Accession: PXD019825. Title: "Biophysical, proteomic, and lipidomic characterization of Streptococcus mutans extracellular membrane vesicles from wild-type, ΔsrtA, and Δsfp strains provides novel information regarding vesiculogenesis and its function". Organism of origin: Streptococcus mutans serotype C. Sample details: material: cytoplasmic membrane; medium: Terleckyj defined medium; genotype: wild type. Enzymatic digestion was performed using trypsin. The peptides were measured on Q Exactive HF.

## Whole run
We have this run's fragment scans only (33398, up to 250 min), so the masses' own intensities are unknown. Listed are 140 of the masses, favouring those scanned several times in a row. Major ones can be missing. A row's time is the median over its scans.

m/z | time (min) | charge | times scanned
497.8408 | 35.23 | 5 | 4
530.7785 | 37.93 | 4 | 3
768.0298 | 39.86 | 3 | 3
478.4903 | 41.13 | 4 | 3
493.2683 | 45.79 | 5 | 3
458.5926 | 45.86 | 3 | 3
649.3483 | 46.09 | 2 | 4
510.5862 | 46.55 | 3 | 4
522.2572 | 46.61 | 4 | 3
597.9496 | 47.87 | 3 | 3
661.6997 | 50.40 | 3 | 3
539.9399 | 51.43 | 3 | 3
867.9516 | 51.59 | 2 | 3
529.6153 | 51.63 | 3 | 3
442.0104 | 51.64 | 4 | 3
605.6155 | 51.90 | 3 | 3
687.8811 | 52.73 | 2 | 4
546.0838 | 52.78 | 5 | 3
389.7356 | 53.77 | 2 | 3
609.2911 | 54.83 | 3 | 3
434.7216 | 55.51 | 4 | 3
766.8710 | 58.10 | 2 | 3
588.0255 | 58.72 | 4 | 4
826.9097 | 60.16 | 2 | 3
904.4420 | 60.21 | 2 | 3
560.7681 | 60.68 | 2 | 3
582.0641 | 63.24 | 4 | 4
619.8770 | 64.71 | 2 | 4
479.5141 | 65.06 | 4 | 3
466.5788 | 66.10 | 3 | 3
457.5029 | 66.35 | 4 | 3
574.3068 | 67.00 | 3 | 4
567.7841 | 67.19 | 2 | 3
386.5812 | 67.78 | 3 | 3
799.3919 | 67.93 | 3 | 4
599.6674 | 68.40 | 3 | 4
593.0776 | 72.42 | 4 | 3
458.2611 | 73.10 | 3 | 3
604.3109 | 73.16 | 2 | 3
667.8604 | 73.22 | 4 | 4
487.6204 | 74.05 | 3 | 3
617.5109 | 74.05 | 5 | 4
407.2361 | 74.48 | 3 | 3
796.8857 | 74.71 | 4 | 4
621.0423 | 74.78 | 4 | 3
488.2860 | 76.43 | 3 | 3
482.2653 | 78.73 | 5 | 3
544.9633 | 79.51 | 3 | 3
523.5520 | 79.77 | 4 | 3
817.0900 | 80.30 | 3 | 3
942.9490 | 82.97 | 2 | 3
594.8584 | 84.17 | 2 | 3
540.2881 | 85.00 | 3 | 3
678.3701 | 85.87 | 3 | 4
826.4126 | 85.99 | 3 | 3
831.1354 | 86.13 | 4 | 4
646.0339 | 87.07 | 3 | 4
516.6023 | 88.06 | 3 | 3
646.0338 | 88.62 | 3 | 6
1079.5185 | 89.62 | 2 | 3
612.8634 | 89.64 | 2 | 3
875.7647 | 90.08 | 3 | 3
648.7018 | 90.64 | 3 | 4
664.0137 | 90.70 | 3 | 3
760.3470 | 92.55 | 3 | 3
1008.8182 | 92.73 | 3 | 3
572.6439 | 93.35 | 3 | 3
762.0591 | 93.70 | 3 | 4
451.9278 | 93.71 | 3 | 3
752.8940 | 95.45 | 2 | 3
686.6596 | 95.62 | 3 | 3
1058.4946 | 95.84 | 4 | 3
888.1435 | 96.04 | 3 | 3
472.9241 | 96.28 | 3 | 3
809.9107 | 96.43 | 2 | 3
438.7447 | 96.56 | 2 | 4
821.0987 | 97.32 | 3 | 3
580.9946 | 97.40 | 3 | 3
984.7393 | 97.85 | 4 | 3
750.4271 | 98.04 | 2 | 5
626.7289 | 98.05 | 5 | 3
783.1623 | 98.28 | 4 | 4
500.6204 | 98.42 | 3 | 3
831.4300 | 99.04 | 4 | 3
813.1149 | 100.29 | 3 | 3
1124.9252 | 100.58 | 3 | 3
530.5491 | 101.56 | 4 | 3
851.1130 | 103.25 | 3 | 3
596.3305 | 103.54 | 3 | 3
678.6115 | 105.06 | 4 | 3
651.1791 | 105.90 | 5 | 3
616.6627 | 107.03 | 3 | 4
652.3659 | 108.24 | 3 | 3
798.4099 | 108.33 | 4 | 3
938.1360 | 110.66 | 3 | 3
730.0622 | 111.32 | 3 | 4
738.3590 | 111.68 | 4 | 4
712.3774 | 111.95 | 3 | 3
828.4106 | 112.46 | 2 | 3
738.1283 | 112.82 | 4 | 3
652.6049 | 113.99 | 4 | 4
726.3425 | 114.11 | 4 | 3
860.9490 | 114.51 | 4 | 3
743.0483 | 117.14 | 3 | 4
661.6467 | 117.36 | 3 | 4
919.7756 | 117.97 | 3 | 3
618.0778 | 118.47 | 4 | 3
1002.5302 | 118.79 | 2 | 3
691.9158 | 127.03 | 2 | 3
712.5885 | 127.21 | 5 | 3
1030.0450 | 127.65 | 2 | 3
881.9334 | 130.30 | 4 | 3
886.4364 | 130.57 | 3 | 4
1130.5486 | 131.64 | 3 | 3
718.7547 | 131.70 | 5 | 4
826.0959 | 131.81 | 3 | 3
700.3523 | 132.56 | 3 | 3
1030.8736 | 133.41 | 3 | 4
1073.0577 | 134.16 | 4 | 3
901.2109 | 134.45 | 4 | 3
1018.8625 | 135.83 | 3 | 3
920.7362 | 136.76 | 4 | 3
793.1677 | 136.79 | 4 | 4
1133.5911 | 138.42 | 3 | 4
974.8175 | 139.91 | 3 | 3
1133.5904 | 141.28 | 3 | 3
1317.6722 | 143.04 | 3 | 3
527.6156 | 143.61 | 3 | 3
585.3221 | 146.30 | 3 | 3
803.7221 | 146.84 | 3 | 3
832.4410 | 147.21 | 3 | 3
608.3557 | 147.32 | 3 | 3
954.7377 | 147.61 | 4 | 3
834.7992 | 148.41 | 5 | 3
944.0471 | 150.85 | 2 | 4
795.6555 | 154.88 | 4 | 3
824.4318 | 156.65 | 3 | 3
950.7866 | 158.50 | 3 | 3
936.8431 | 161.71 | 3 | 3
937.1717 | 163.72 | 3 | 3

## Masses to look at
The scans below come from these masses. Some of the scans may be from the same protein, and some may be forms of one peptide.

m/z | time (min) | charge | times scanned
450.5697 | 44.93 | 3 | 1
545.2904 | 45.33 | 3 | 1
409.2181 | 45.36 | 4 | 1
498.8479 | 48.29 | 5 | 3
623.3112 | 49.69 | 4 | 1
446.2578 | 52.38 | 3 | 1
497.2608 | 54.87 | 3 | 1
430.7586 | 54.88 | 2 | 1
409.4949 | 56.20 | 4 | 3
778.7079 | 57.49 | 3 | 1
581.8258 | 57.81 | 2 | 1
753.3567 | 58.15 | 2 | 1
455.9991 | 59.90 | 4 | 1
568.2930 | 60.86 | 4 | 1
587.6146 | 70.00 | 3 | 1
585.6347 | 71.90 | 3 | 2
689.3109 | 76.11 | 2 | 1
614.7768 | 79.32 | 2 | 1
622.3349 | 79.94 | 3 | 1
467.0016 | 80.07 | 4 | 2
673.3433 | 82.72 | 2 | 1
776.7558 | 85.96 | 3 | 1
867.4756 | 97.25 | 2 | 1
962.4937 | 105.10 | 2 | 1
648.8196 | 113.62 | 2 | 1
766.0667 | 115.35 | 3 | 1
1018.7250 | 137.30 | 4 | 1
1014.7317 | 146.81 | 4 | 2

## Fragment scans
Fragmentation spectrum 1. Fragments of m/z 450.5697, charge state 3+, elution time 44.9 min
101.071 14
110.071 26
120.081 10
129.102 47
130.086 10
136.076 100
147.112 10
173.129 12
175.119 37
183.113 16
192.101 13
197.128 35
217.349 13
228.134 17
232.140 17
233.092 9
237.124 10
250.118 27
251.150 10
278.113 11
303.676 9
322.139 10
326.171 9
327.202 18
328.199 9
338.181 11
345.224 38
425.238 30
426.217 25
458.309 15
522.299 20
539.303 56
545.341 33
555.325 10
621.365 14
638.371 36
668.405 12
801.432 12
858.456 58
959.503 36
Plausible peptides:
#1 INYTGYVLNHR (99%)
From: MORN repeat protein (IGS65_007980, A0AAX1K1H2)
Annotation:
110.071: immonium H
136.076: immonium Y
175.119: y1
228.134: b2
250.118: internal NY-CO
278.113: internal NY
322.139: internal YTG
327.202: internal VLN
426.217: y3
539.303: y4
638.371: y5
801.432: y6
858.456: y7
959.503: y8

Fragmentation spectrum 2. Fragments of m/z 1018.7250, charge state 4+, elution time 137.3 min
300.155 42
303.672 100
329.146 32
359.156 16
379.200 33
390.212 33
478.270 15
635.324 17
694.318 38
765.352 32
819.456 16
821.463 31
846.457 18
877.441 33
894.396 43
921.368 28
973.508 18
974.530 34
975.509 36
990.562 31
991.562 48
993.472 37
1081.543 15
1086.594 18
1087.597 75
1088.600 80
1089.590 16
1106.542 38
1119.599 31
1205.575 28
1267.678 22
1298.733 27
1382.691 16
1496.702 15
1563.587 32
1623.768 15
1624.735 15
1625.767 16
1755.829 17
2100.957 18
Plausible peptides:
#1 TGWIEILGAGM(ox)VHPSVLEMSGVDSEEYSGFAFGLGQER (35%)
#2 TGWIEILGAGMVHPSVLEM(ox)SGVDSEEYSGFAFGLGQER (25%)
These differ only in where the modification sits.
From: Phenylalanine--tRNA ligase alpha subunit (pheS, Q8CWX1) (or a close relative), if the peptide is right
Annotation for the first candidate:
877.441: y8
993.472: y37⁴⁺
1081.543: y10
1205.575: y34³⁺
1624.735: b31-H2O²⁺

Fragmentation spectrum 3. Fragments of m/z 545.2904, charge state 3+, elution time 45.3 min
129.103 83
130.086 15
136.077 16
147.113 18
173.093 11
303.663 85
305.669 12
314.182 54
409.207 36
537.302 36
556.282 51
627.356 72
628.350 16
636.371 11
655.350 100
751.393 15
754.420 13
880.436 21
Plausible peptides:
#1 GLRDNVVEDVKFDK (99%)
From: Alpha-acetolactate synthase (alsS, Q8DTA6)
Annotation:
129.103: y1-H2O
130.086: y1-NH3
147.113: y1
409.207: y3
537.302: y4
556.282: b5
627.356: a6
636.371: y5
655.350: b6
751.393: y6
754.420: b7
880.436: y7

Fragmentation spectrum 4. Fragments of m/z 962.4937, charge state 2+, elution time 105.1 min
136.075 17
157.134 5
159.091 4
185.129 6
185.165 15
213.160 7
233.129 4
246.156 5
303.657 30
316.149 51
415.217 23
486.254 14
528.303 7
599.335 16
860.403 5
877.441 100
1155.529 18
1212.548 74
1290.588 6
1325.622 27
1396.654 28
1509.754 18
Plausible peptides:
#1 SDLVIAIGYDPIEYEAR (90%)
From: Alpha-acetolactate synthase (alsS, Q8DTA6)
Annotation:
136.075: immonium Y
157.134: internal IA-CO
185.129: internal IA
185.165: internal LV-CO
213.160: internal LV
246.156: y2
316.149: b3
415.217: b4
528.303: b5
599.335: b6
860.403: y7-NH3
877.441: y7
1155.529: y9
1212.548: y10
1325.622: y11
1396.654: y12
1509.754: y13

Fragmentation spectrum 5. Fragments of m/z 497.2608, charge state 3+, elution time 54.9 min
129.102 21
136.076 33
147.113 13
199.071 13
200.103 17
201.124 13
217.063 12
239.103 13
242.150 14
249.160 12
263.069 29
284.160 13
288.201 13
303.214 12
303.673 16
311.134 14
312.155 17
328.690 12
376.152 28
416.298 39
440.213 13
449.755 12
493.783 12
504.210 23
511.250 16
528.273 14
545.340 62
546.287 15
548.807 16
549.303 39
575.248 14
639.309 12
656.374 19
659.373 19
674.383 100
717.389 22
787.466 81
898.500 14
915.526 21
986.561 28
Plausible peptides:
#1 M(ox)DLQAQLEELRK (99%)
From: Phenylalanine--tRNA ligase alpha subunit (pheS, Q8CWX1)
Annotation:
129.102: y1-H2O
147.113: y1
199.071: b2-CH4SO
200.103: internal QA
242.150: internal LQ
263.069: b2
303.214: y2
312.155: b3-CH4SO
328.690: y5-H2O²⁺
376.152: b3
416.298: y3
440.213: b4-CH4SO
449.755: y7-NH3²⁺
493.783: y8²⁺
504.210: b4
511.250: b5-CH4SO
528.273: internal EELR
545.340: y4
548.807: y9-H2O²⁺
549.303: y9-NH3²⁺
575.248: b5
639.309: b6-CH4SO
656.374: y5-H2O
674.383: y5
787.466: y6
898.500: y7-NH3
915.526: y7
986.561: y8

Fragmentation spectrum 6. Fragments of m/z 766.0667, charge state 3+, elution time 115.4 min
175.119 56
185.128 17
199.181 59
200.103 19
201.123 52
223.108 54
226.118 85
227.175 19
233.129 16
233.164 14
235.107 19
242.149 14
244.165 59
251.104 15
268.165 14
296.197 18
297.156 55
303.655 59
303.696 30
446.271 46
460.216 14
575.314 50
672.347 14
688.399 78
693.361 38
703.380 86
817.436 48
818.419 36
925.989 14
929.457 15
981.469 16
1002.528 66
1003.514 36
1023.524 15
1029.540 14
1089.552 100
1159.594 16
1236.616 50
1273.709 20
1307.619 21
Plausible peptides:
#1 IISISGDGGFLFSGQELETAVR (90%)
From: Alpha-acetolactate synthase (alsS, Q8DTA6)
Annotation:
175.119: y1
199.181: a2
201.123: internal IS
227.175: b2
235.107: internal FS
296.197: b3-H2O
446.271: y4
575.314: y5
688.399: y6
817.436: y7
1002.528: y9
1089.552: y10
1236.616: y11

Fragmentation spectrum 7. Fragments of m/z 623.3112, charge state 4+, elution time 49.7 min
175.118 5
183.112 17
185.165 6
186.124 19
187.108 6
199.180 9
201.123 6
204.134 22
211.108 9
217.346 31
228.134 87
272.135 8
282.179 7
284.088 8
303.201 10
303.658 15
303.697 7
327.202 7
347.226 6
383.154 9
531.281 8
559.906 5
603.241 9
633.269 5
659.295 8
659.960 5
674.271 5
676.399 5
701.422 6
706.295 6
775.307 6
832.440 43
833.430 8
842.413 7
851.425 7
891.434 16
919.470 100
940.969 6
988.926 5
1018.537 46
Plausible peptides:
#1 RDTDDATHSHQFHQIEGLVVGK (90%)
From: Phenylalanine--tRNA ligase alpha subunit (pheS, Q8CWX1)
Annotation:
186.124: y2-H2O
187.108: y2-NH3
204.134: y2
272.135: b2
303.201: y3
603.241: b5
659.295: b17³⁺
674.271: b6
701.422: y7
706.295: b12²⁺
775.307: b7

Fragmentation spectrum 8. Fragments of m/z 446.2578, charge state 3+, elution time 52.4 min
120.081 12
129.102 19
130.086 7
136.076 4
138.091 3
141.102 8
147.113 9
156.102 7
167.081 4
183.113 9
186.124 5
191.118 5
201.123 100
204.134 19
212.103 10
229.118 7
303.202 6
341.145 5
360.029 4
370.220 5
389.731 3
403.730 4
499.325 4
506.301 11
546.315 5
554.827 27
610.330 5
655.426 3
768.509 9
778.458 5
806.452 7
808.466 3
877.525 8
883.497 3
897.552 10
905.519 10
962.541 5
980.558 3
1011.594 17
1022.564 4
Plausible peptides:
#1 DLPNELRPVVGK (99%)
From: Phenylalanine--tRNA ligase alpha subunit (pheS, Q8CWX1)
Annotation:
129.102: y1-H2O
130.086: y1-NH3
147.113: y1
186.124: y2-H2O
201.123: a2
204.134: y2
212.103: internal PN
229.118: b2
303.202: y3
341.145: internal PNE
370.220: y10³⁺
499.325: y5
506.301: y9²⁺
546.315: y10-NH3²⁺
554.827: y10²⁺
610.330: internal PNELR
655.426: y6
768.509: y7
897.552: y8
1011.594: y9

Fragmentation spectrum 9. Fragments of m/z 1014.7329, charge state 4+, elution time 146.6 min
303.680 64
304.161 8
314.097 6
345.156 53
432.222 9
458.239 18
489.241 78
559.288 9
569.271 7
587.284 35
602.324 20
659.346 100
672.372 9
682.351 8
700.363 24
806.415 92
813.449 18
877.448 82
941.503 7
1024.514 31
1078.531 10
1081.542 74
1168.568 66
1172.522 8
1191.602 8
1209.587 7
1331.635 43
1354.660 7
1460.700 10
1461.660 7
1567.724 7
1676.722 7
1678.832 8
Plausible peptides:
#1 TGWIEILGAGMVHPSVLEMSGVDSEEYSGFAFGLGQER (99%)
From: Phenylalanine--tRNA ligase alpha subunit (pheS, Q8CWX1) (or a close relative)
Annotation:
304.161: y2
345.156: b3
432.222: y3
458.239: b4
489.241: y4
559.288: a5
569.271: b5-H2O
587.284: b5
602.324: y5
659.346: y6
672.372: a6
682.351: b6-H2O
700.363: b6
806.415: y7
813.449: b7
877.448: y8
941.503: b9
1024.514: y9
1081.542: y10
1168.568: y11
1331.635: y12

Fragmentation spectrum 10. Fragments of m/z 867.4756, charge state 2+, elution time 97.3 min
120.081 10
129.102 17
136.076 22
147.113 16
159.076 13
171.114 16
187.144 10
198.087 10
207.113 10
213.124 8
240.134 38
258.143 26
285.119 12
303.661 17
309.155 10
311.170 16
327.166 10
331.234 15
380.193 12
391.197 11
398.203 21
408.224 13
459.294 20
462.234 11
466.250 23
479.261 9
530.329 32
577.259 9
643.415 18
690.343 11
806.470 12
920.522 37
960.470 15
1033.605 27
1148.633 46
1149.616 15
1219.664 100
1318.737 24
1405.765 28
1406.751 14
Plausible peptides:
#1 LGSASVADINYLAQAIK (99%)
From: Alpha-acetolactate synthase (alsS, Q8DTA6)
Annotation:
129.102: y1-H2O
136.076: immonium Y
147.113: y1
159.076: internal SA
171.114: b2
240.134: b3-H2O
258.143: b3
311.170: b4-H2O
331.234: y3
391.197: internal INY
398.203: b5-H2O
459.294: y4
462.234: internal NYLA
530.329: y5
643.415: y6
806.470: y7
920.522: y8
1033.605: y9
1148.633: y10
1219.664: y11
1318.737: y12
1405.765: y13

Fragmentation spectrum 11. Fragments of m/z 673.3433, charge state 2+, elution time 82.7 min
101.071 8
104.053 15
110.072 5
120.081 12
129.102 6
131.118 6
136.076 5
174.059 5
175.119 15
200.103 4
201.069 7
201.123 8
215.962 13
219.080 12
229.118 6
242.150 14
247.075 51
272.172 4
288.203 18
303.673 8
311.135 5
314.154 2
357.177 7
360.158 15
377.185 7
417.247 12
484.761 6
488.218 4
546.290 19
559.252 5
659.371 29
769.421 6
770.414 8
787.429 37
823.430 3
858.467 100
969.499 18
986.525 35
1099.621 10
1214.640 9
Plausible peptides:
#1 MDLQAQLEELR (99%)
From: Phenylalanine--tRNA ligase alpha subunit (pheS, Q8CWX1)
Annotation:
101.071: immonium Q
104.053: immonium M
175.119: y1
200.103: internal QA
201.123: internal DL-CO
219.080: a2
229.118: internal DL
242.150: internal LQ
247.075: b2
288.203: y2
357.177: internal DLQ
360.158: b3
417.247: y3
484.761: y8-H2O²⁺
488.218: b4
546.290: y4
559.252: b5
659.371: y5
769.421: y6-H2O
787.429: y6
858.467: y7
969.499: y8-NH3
986.525: y8
1214.640: y10

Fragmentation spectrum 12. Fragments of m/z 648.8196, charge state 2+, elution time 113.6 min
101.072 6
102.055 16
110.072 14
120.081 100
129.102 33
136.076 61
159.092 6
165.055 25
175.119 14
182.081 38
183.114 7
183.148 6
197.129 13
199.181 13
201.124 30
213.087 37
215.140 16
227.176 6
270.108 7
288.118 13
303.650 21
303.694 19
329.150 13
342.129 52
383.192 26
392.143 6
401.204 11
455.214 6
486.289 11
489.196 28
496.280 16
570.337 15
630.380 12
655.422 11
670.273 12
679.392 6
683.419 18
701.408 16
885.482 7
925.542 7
Plausible peptides:
#1 LGETILPDEFY (90%)
From: Alpha-acetolactate synthase (alsS, Q8DTA6)
Annotation:
102.055: immonium E
120.081: immonium F
136.076: immonium Y
182.081: y1
270.108: internal GET-H2O
288.118: internal GET
329.150: y2
342.129: internal PDE
383.192: b4-H2O
392.143: internal DEF
401.204: b4
455.214: internal LPDE
489.196: internal PDEF
496.280: b5-H2O
670.273: y5

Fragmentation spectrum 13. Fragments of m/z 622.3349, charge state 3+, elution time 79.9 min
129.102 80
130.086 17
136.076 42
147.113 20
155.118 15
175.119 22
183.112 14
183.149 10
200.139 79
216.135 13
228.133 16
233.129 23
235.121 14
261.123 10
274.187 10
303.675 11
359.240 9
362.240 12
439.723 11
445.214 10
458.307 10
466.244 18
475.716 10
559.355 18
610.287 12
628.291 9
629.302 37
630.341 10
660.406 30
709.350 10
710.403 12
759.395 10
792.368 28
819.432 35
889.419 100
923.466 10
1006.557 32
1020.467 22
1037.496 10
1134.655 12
Plausible peptides:
#1 NISMGDLKGTLEMISKK (90%)
From: Phenylalanine--tRNA ligase alpha subunit (pheS, Q8CWX1)
Annotation:
129.102: y1-H2O
130.086: y1-NH3
147.113: y1
200.139: a2
228.133: b2
362.240: y3
710.403: y13²⁺
819.432: y15²⁺
1006.557: y9
1134.655: y10
Another precursor seems to contribute: SKPHVNIGTIGHVDHGKTTLTAAITTVLAR/5 at m/z 622.55, with y1 175.119, b2 216.135, y3 359.240, y4 458.307, y5 559.355, y6 660.406

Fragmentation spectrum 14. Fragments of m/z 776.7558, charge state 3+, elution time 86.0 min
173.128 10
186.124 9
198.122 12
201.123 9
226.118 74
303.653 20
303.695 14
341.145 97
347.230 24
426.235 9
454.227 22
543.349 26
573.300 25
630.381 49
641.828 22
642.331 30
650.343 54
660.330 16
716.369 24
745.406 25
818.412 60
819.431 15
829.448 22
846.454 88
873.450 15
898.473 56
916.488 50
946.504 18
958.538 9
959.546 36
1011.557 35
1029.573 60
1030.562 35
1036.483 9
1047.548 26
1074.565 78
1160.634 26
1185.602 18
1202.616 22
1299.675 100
Plausible peptides:
#1 AGKPGASFLSIPQDITDSPVTVK (99%)
From: Alpha-acetolactate synthase (alsS, Q8DTA6)
Annotation:
173.128: internal LS-CO
186.124: internal GK
198.122: internal PQ-CO
201.123: internal LS
226.118: internal PQ
341.145: internal PQD
347.230: y3
426.235: internal SIPQ
454.227: internal IPQD
543.349: y5
573.300: internal PGASFL
630.381: y6
641.828: y12-NH3²⁺
642.331: y12-NH3²⁺ M+1
650.343: y12²⁺
716.369: b8
745.406: y7
829.448: b9
846.454: y8
898.473: b10-H2O
916.488: b10
959.546: y9
1011.557: b11-H2O
1029.573: b11
1074.565: y10
1185.602: y11-NH3
1202.616: y11
1299.675: y12

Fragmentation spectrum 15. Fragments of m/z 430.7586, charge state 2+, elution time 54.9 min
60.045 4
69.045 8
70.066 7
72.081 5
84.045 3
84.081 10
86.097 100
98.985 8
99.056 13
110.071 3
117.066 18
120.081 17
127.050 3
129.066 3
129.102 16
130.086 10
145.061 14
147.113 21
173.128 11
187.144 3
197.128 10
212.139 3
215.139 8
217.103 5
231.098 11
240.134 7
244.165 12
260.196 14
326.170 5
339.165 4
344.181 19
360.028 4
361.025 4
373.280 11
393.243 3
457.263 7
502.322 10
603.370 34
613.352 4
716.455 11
Plausible peptides:
#1 GSLTELLK (99%)
From: Phenylalanine--tRNA ligase alpha subunit (pheS, Q8CWX1)
Annotation:
60.045: immonium S
84.045: immonium E-H2O
84.081: immonium K-NH3
86.097: immonium L/I
117.066: a2
127.050: b2-H2O
129.102: y1-H2O
130.086: y1-NH3
145.061: b2
147.113: y1
187.144: internal LT-CO
197.128: internal LT-H2O
215.139: internal LT
231.098: internal TE
240.134: b3-H2O
260.196: y2
326.170: internal LTE-H2O
344.181: internal LTE
373.280: y3
393.243: y7-H2O²⁺
457.263: internal LTEL
502.322: y4
603.370: y5
716.455: y6

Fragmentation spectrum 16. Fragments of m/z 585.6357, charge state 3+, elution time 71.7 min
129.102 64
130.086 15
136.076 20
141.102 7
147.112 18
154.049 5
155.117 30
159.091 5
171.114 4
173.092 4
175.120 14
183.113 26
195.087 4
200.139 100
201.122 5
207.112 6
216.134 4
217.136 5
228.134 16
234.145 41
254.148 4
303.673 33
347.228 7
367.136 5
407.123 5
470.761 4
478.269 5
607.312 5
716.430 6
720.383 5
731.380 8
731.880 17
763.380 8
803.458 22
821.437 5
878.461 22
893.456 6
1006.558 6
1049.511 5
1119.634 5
Plausible peptides:
#1 NISM(ox)GDLKGTLEMISK picked at isotope +2 (99%)
From: Phenylalanine--tRNA ligase alpha subunit (pheS, Q8CWX1)
Annotation:
129.102: y1-H2O
130.086: y1-NH3
147.112: y1
183.113: internal IS-H2O
200.139: a2
201.122: internal IS
216.134: y2-H2O
228.134: b2
234.145: y2
347.228: y3
407.123: internal SM(ox)GD
478.269: y4
607.312: y5
731.380: y14-CH4SO²⁺
731.880: y14-CH4SO²⁺ M+1
763.380: y14²⁺
821.437: y7
878.461: y8
1006.558: y9
1119.634: y10

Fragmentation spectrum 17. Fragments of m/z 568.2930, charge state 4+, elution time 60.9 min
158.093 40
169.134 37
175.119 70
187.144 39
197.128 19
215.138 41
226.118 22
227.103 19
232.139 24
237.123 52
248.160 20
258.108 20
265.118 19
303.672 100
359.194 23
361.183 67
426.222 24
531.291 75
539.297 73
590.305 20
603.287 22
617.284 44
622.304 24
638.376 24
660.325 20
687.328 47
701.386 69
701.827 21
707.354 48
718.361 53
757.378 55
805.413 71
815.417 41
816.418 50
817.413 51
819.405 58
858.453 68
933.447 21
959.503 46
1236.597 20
Against scan 1, this peptide measures about 920.46 Da heavier. Shared peaks include that scan's y1, y3, y4, y5, y7 and y8.
Plausible peptides:
#1 ATLTYEGGKINYTGYVLNHR (90%)
From: MORN repeat protein (IGS65_007980, A0AAX1K1H2)
Annotation:
158.093: y1-NH3
175.119: y1
426.222: y3
531.291: y14³⁺
539.297: y4
638.376: y5
858.453: y7
959.503: y8
1236.597: y10

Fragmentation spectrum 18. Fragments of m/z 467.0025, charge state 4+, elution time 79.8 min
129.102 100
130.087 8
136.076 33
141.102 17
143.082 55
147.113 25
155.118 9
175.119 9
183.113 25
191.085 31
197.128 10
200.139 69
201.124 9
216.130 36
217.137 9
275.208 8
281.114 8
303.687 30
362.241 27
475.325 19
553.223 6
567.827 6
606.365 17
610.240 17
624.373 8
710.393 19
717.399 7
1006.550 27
The same neutral mass as scan 13, at another charge and at about the same time. Recurring here: that scan's y1, y3, y9 and y13²⁺.
Plausible peptides:
#1 NISMGDLKGTLEMISKK (99%)
From: Phenylalanine--tRNA ligase alpha subunit (pheS, Q8CWX1)
Annotation:
129.102: y1-H2O
130.087: y1-NH3
147.113: y1
183.113: internal IS-H2O
200.139: a2
201.124: internal IS
275.208: y2
303.687: y5²⁺
362.241: y3
475.325: y4
567.827: y10²⁺
606.365: y5
624.373: y11²⁺
710.393: y13²⁺
717.399: y6-H2O
1006.550: y9

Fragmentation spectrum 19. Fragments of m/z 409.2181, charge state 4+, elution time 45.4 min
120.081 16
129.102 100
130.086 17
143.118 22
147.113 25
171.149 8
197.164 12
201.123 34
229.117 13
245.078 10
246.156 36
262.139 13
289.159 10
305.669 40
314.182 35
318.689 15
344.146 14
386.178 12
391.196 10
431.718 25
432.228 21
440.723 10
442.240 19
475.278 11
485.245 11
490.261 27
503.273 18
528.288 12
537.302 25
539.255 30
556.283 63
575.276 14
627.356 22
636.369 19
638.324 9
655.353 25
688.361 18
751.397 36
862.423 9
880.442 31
The same neutral mass as scan 3, in a different charge state and at about the same time. Shared peaks include scan 3's b5, b6, y1, y4, y5, y6 and y7.
Plausible peptides:
#1 GLRDNVVEDVKFDK (99%)
From: Alpha-acetolactate synthase (alsS, Q8DTA6)
Annotation:
120.081: immonium F
129.102: y1-H2O
130.086: y1-NH3
143.118: a2
147.113: y1
201.123: internal VE-CO
229.117: internal VE
245.078: internal ED
262.139: y2
318.689: y5²⁺
344.146: internal VED
386.178: internal RDN
391.196: y3-H2O
431.718: y7-H2O²⁺
440.723: y7²⁺
442.240: b4
485.245: internal RDNV
490.261: y8²⁺
528.288: a5
537.302: y4
539.255: b5-NH3
556.283: b5
627.356: a6
636.369: y5
638.324: b6-NH3
655.353: b6
751.397: y6
862.423: y7-H2O
880.442: y7

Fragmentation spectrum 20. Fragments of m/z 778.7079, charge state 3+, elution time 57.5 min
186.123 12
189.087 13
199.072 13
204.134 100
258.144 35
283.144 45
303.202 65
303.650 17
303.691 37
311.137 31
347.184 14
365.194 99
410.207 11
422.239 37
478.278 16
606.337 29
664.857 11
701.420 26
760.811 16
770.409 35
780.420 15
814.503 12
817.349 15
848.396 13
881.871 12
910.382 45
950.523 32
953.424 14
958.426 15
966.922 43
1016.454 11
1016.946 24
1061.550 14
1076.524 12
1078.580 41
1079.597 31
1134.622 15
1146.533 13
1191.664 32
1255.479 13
Against scan 7, the neutral mass is about 156.11 Da lighter. Shared peaks include scan 7's y2, y3 and y7.
Plausible peptides:
#1 DTDDATHSHQFHQIEGLVVGK (90%)
From: Phenylalanine--tRNA ligase alpha subunit (pheS, Q8CWX1)
Annotation:
186.123: y2-H2O
189.087: a2
199.072: b2-H2O
204.134: y2
303.202: y3
701.420: y7
760.811: b13²⁺
814.503: y8
817.349: b14²⁺
881.871: b15²⁺
910.382: b16²⁺
966.922: b17²⁺
1016.454: b18²⁺
1255.479: b11

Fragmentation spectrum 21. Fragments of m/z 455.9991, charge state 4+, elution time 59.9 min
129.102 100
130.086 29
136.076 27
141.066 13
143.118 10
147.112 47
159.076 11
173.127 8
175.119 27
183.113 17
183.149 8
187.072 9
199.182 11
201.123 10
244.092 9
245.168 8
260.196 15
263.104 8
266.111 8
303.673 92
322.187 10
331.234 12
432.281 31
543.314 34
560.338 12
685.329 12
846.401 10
Plausible peptides:
#1 ADSKEKFDQVLQTALK (90%)
From: Alpha-acetolactate synthase (alsS, Q8DTA6)
Annotation:
129.102: y1-H2O
130.086: y1-NH3
147.112: y1
159.076: a2
187.072: b2
260.196: y2
331.234: y3
432.281: y4
543.314: y5-NH3
560.338: y5

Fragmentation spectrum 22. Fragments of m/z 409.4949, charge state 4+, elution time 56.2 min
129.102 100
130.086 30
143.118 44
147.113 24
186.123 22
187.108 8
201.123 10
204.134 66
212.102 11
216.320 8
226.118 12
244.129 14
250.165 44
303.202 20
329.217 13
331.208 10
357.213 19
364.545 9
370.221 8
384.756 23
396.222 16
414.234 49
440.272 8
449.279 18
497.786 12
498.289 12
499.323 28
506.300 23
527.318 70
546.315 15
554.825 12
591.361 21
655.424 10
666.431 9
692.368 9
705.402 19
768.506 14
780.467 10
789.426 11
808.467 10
Against scan 8, this peptide measures about 298.20 Da heavier. Shared peaks include that scan's y2, y3, y5, y6, y7, y9²⁺, y10²⁺ and y10³⁺. Shifted by that mass: scan 8's b2 to 527.318 (b5 here).
Plausible peptides:
#1 GLKDLPNELRPVVGK (99%)
From: Phenylalanine--tRNA ligase alpha subunit (pheS, Q8CWX1)
Annotation:
129.102: y1-H2O
130.086: y1-NH3
143.118: a2
147.113: y1
186.123: y2-H2O
187.108: y2-NH3
204.134: y2
212.102: internal PN
244.129: internal KD
250.165: y5²⁺
303.202: y3
357.213: internal LKD
370.221: y10³⁺
384.756: y7²⁺
396.222: b4-H2O
414.234: b4
440.272: y8-H2O²⁺
449.279: y8²⁺
497.786: y9-NH3²⁺
498.289: y9-NH3²⁺ M+1
499.323: y5
506.300: y9²⁺
527.318: b5
546.315: y10-NH3²⁺
554.825: y10²⁺
655.424: y6
768.506: y7
780.467: y14-H2O²⁺

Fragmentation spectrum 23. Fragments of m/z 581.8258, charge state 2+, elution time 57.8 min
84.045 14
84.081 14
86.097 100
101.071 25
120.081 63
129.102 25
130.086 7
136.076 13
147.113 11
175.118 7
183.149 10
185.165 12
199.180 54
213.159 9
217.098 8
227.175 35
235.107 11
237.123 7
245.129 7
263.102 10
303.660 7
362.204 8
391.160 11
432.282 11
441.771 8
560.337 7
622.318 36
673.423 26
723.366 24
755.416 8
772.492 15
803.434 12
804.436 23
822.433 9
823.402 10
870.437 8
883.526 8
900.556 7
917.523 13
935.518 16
Compared with scan 21, this peptide measures about 658.33 Da lighter. The peaks in common include that scan's y1, y4 and y5.
Plausible peptides:
#1 FDQVLQTALK (99%)
From: Alpha-acetolactate synthase (alsS, Q8DTA6)
Annotation:
84.045: immonium Q-NH3
84.081: immonium K-NH3
86.097: immonium L/I
101.071: immonium Q
120.081: immonium F
129.102: y1-H2O
130.086: y1-NH3
147.113: y1
185.165: internal VL-CO
213.159: internal VL
235.107: a2
263.102: b2
391.160: b3
432.282: y4
441.771: y8-H2O²⁺
560.337: y5
673.423: y6
772.492: y7
883.526: y8-NH3
900.556: y8
Another precursor seems to contribute: LIIVTPYNTK/2 at m/z 581.35, with b2 227.175, y3 362.204, y5 622.318, y6 723.366, y7 822.433, y8 935.518

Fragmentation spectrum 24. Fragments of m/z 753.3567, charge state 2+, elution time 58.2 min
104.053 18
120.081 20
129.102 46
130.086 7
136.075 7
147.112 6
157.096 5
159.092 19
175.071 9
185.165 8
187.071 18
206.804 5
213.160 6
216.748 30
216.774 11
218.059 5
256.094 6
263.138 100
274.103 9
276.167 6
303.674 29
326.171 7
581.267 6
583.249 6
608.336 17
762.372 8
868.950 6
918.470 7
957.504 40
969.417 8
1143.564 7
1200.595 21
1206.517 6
Plausible peptides:
#1 SSMGWSYVGEFKK (99%)
From: MORN repeat protein (IGS65_007980, A0AAX1K1H2)
Annotation:
104.053: immonium M
120.081: immonium F
129.102: y1-H2O
130.086: y1-NH3
136.075: immonium Y
147.112: y1
159.092: immonium W
175.071: b2
608.336: y5
957.504: y8
1143.564: y9
1200.595: y10

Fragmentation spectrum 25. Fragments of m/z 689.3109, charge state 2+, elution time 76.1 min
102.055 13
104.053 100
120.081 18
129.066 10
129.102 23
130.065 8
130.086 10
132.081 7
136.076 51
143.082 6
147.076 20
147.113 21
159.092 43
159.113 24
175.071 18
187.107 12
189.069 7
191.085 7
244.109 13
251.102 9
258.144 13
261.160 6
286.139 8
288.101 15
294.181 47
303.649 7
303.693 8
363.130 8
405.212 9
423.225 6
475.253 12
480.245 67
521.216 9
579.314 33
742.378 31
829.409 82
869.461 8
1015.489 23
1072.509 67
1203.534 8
Relative to scan 24, the neutral mass is about 128.09 Da lighter. Shared peaks include that scan's b2 and y1. Moved by the same mass: scan 24's y5 to 480.245 (y4 here), y8 to 829.409 (y7 here), y9 to 1015.489 (y8 here), y10 to 1072.509 (y9 here).
Plausible peptides:
#1 SSMGWSYVGEFK (99%)
From: MORN repeat protein (IGS65_007980, A0AAX1K1H2)
Annotation:
102.055: immonium E
104.053: immonium M
120.081: immonium F
129.102: y1-H2O
130.086: y1-NH3
136.076: immonium Y
147.076: a2
147.113: y1
159.092: immonium W
175.071: b2
189.069: internal MG
244.109: internal GW
251.102: internal SY
286.139: internal VGE
288.101: b3-H2O
294.181: y2
363.130: b4
405.212: y3-H2O
423.225: y3
480.245: y4
579.314: y5
742.378: y6
829.409: y7
1015.489: y8
1072.509: y9

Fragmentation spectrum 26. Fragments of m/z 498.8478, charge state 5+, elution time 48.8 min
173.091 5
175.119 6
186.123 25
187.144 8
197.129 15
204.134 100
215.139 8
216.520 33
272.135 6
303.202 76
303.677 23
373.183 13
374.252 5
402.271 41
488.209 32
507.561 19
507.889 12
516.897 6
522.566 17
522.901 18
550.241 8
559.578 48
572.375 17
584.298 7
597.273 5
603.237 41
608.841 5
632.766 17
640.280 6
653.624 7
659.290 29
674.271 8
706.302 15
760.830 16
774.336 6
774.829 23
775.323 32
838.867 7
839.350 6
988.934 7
The same neutral mass as scan 7, at another charge. Shared peaks include that scan's b2, b5, b6, b7, b12²⁺, b17³⁺, y2 and y3.
Plausible peptides:
#1 RDTDDATHSHQFHQIEGLVVGK (99%)
From: Phenylalanine--tRNA ligase alpha subunit (pheS, Q8CWX1)
Annotation:
173.091: internal AT
186.123: y2-H2O
204.134: y2
272.135: b2
303.202: y3
373.183: b3
402.271: y4
488.209: b4
516.897: b13³⁺
559.578: b14³⁺
572.375: y6
597.273: b15³⁺
603.237: b5
632.766: b11²⁺
640.280: b16³⁺
659.290: b17³⁺
674.271: b6
706.302: b12²⁺
774.829: b13²⁺
775.323: b7
838.867: b14²⁺

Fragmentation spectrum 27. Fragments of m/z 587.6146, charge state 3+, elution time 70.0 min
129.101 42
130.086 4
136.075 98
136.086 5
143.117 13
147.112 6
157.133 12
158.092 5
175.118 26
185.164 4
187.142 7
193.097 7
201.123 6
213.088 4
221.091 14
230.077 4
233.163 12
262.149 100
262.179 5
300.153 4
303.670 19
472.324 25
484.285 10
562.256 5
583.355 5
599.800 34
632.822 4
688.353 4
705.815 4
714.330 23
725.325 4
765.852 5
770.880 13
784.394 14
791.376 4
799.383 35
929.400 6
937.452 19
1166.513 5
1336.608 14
Plausible peptides:
#1 YGINDIRGFYQGDSR (99%)
From: Phenylalanine--tRNA ligase alpha subunit (pheS, Q8CWX1)
Annotation:
136.075: immonium Y
158.092: y1-NH3
175.118: y1
193.097: a2
221.091: b2
230.077: internal ND
262.149: y2
562.256: y5
599.800: y10²⁺
705.815: y12-NH3²⁺
714.330: y12²⁺
725.325: y6
770.880: y13²⁺
799.383: y14²⁺
929.400: y8

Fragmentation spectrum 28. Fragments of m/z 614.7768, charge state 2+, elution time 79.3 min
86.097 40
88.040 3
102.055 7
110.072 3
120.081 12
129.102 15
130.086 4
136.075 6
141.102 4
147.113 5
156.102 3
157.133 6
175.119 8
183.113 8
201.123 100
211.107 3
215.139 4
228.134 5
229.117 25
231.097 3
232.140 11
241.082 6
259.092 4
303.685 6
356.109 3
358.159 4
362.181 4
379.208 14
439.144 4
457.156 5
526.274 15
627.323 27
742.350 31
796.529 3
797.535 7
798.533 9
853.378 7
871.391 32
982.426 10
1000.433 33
Plausible peptides:
#1 DLEEDTFFGR (99%)
From: Alpha-acetolactate synthase (alsS, Q8DTA6)
Annotation:
86.097: immonium L/I
88.040: a1
102.055: immonium E
120.081: immonium F
175.119: y1
201.123: a2
211.107: b2-H2O
229.117: b2
231.097: internal EE-CO
232.140: y2
241.082: internal EE-H2O
259.092: internal EE
358.159: b3
362.181: y3-NH3
379.208: y3
526.274: y4
627.323: y5
742.350: y6
853.378: y7-H2O
871.391: y7
982.426: y8-H2O
1000.433: y8

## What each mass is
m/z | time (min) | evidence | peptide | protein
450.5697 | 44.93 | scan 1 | INYTGYVLNHR | MORN repeat protein (A0AAX1K1H2)
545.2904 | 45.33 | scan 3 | GLRDNVVEDVKFDK | alsS
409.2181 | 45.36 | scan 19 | GLRDNVVEDVKFDK | alsS
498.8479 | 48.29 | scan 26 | RDTDDATHSHQFHQIEGLVVGK | pheS
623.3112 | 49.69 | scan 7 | RDTDDATHSHQFHQIEGLVVGK | pheS
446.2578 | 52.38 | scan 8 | DLPNELRPVVGK | pheS
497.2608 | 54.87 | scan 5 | M(ox)DLQAQLEELRK | pheS
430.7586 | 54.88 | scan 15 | GSLTELLK | pheS
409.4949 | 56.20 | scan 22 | GLKDLPNELRPVVGK | pheS
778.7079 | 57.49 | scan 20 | DTDDATHSHQFHQIEGLVVGK | pheS
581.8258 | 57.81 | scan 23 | FDQVLQTALK | alsS
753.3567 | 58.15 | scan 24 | SSMGWSYVGEFKK | MORN repeat protein (A0AAX1K1H2)
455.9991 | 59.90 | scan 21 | ADSKEKFDQVLQTALK | alsS
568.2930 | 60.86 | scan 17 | ATLTYEGGKINYTGYVLNHR | MORN repeat protein (A0AAX1K1H2)
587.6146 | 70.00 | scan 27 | YGINDIRGFYQGDSR | pheS
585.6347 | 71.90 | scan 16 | NISM(ox)GDLKGTLEMISK picked at isotope +2 | pheS
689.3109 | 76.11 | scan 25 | SSMGWSYVGEFK | MORN repeat protein (A0AAX1K1H2)
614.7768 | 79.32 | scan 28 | DLEEDTFFGR | alsS
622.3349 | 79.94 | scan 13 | NISMGDLKGTLEMISKK | pheS
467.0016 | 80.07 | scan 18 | NISMGDLKGTLEMISKK | pheS
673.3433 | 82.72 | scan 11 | MDLQAQLEELR | pheS
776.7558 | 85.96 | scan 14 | AGKPGASFLSIPQDITDSPVTVK | alsS
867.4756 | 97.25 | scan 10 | LGSASVADINYLAQAIK | alsS
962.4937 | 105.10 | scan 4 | SDLVIAIGYDPIEYEAR | alsS
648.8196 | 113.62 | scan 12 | LGETILPDEFY | alsS
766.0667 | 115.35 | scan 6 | IISISGDGGFLFSGQELETAVR | alsS
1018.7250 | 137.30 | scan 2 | TGWIEILGAGM(ox)VHPSVLEMSGVDSEEYSGFAFGLGQER (only a guess) | pheS (or a close relative), if the peptide is right
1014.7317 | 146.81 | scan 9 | TGWIEILGAGMVHPSVLEMSGVDSEEYSGFAFGLGQER | pheS (or a close relative)

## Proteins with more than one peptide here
- Scans 1, 17, 24 and 25: 4 peptides of MORN repeat protein (IGS65_007980, A0AAX1K1H2). These scans cover residues 36-55 and 87-99 of its 127 residues.
- Scans 3, 4, 6, 10, 12, 14, 19, 21, 23 and 28: 9 peptides of Alpha-acetolactate synthase (alsS, Q8DTA6). These scans cover residues 154-176, 186-202, 248-257, 273-289, 349-362, 439-460, 513-528 and 549-559 of its 559 residues.
- Scans 5, 7, 8, 9, 11, 13, 15, 16, 18, 20, 22, 26 and 27: 11 peptides of Phenylalanine--tRNA ligase alpha subunit (pheS, Q8CWX1). These scans cover residues 1-12, 41-63, 204-242, 284-321 and 327-341 of its 347 residues. 1 of the peptides could also come from a close relative. Scan 2 may belong here too.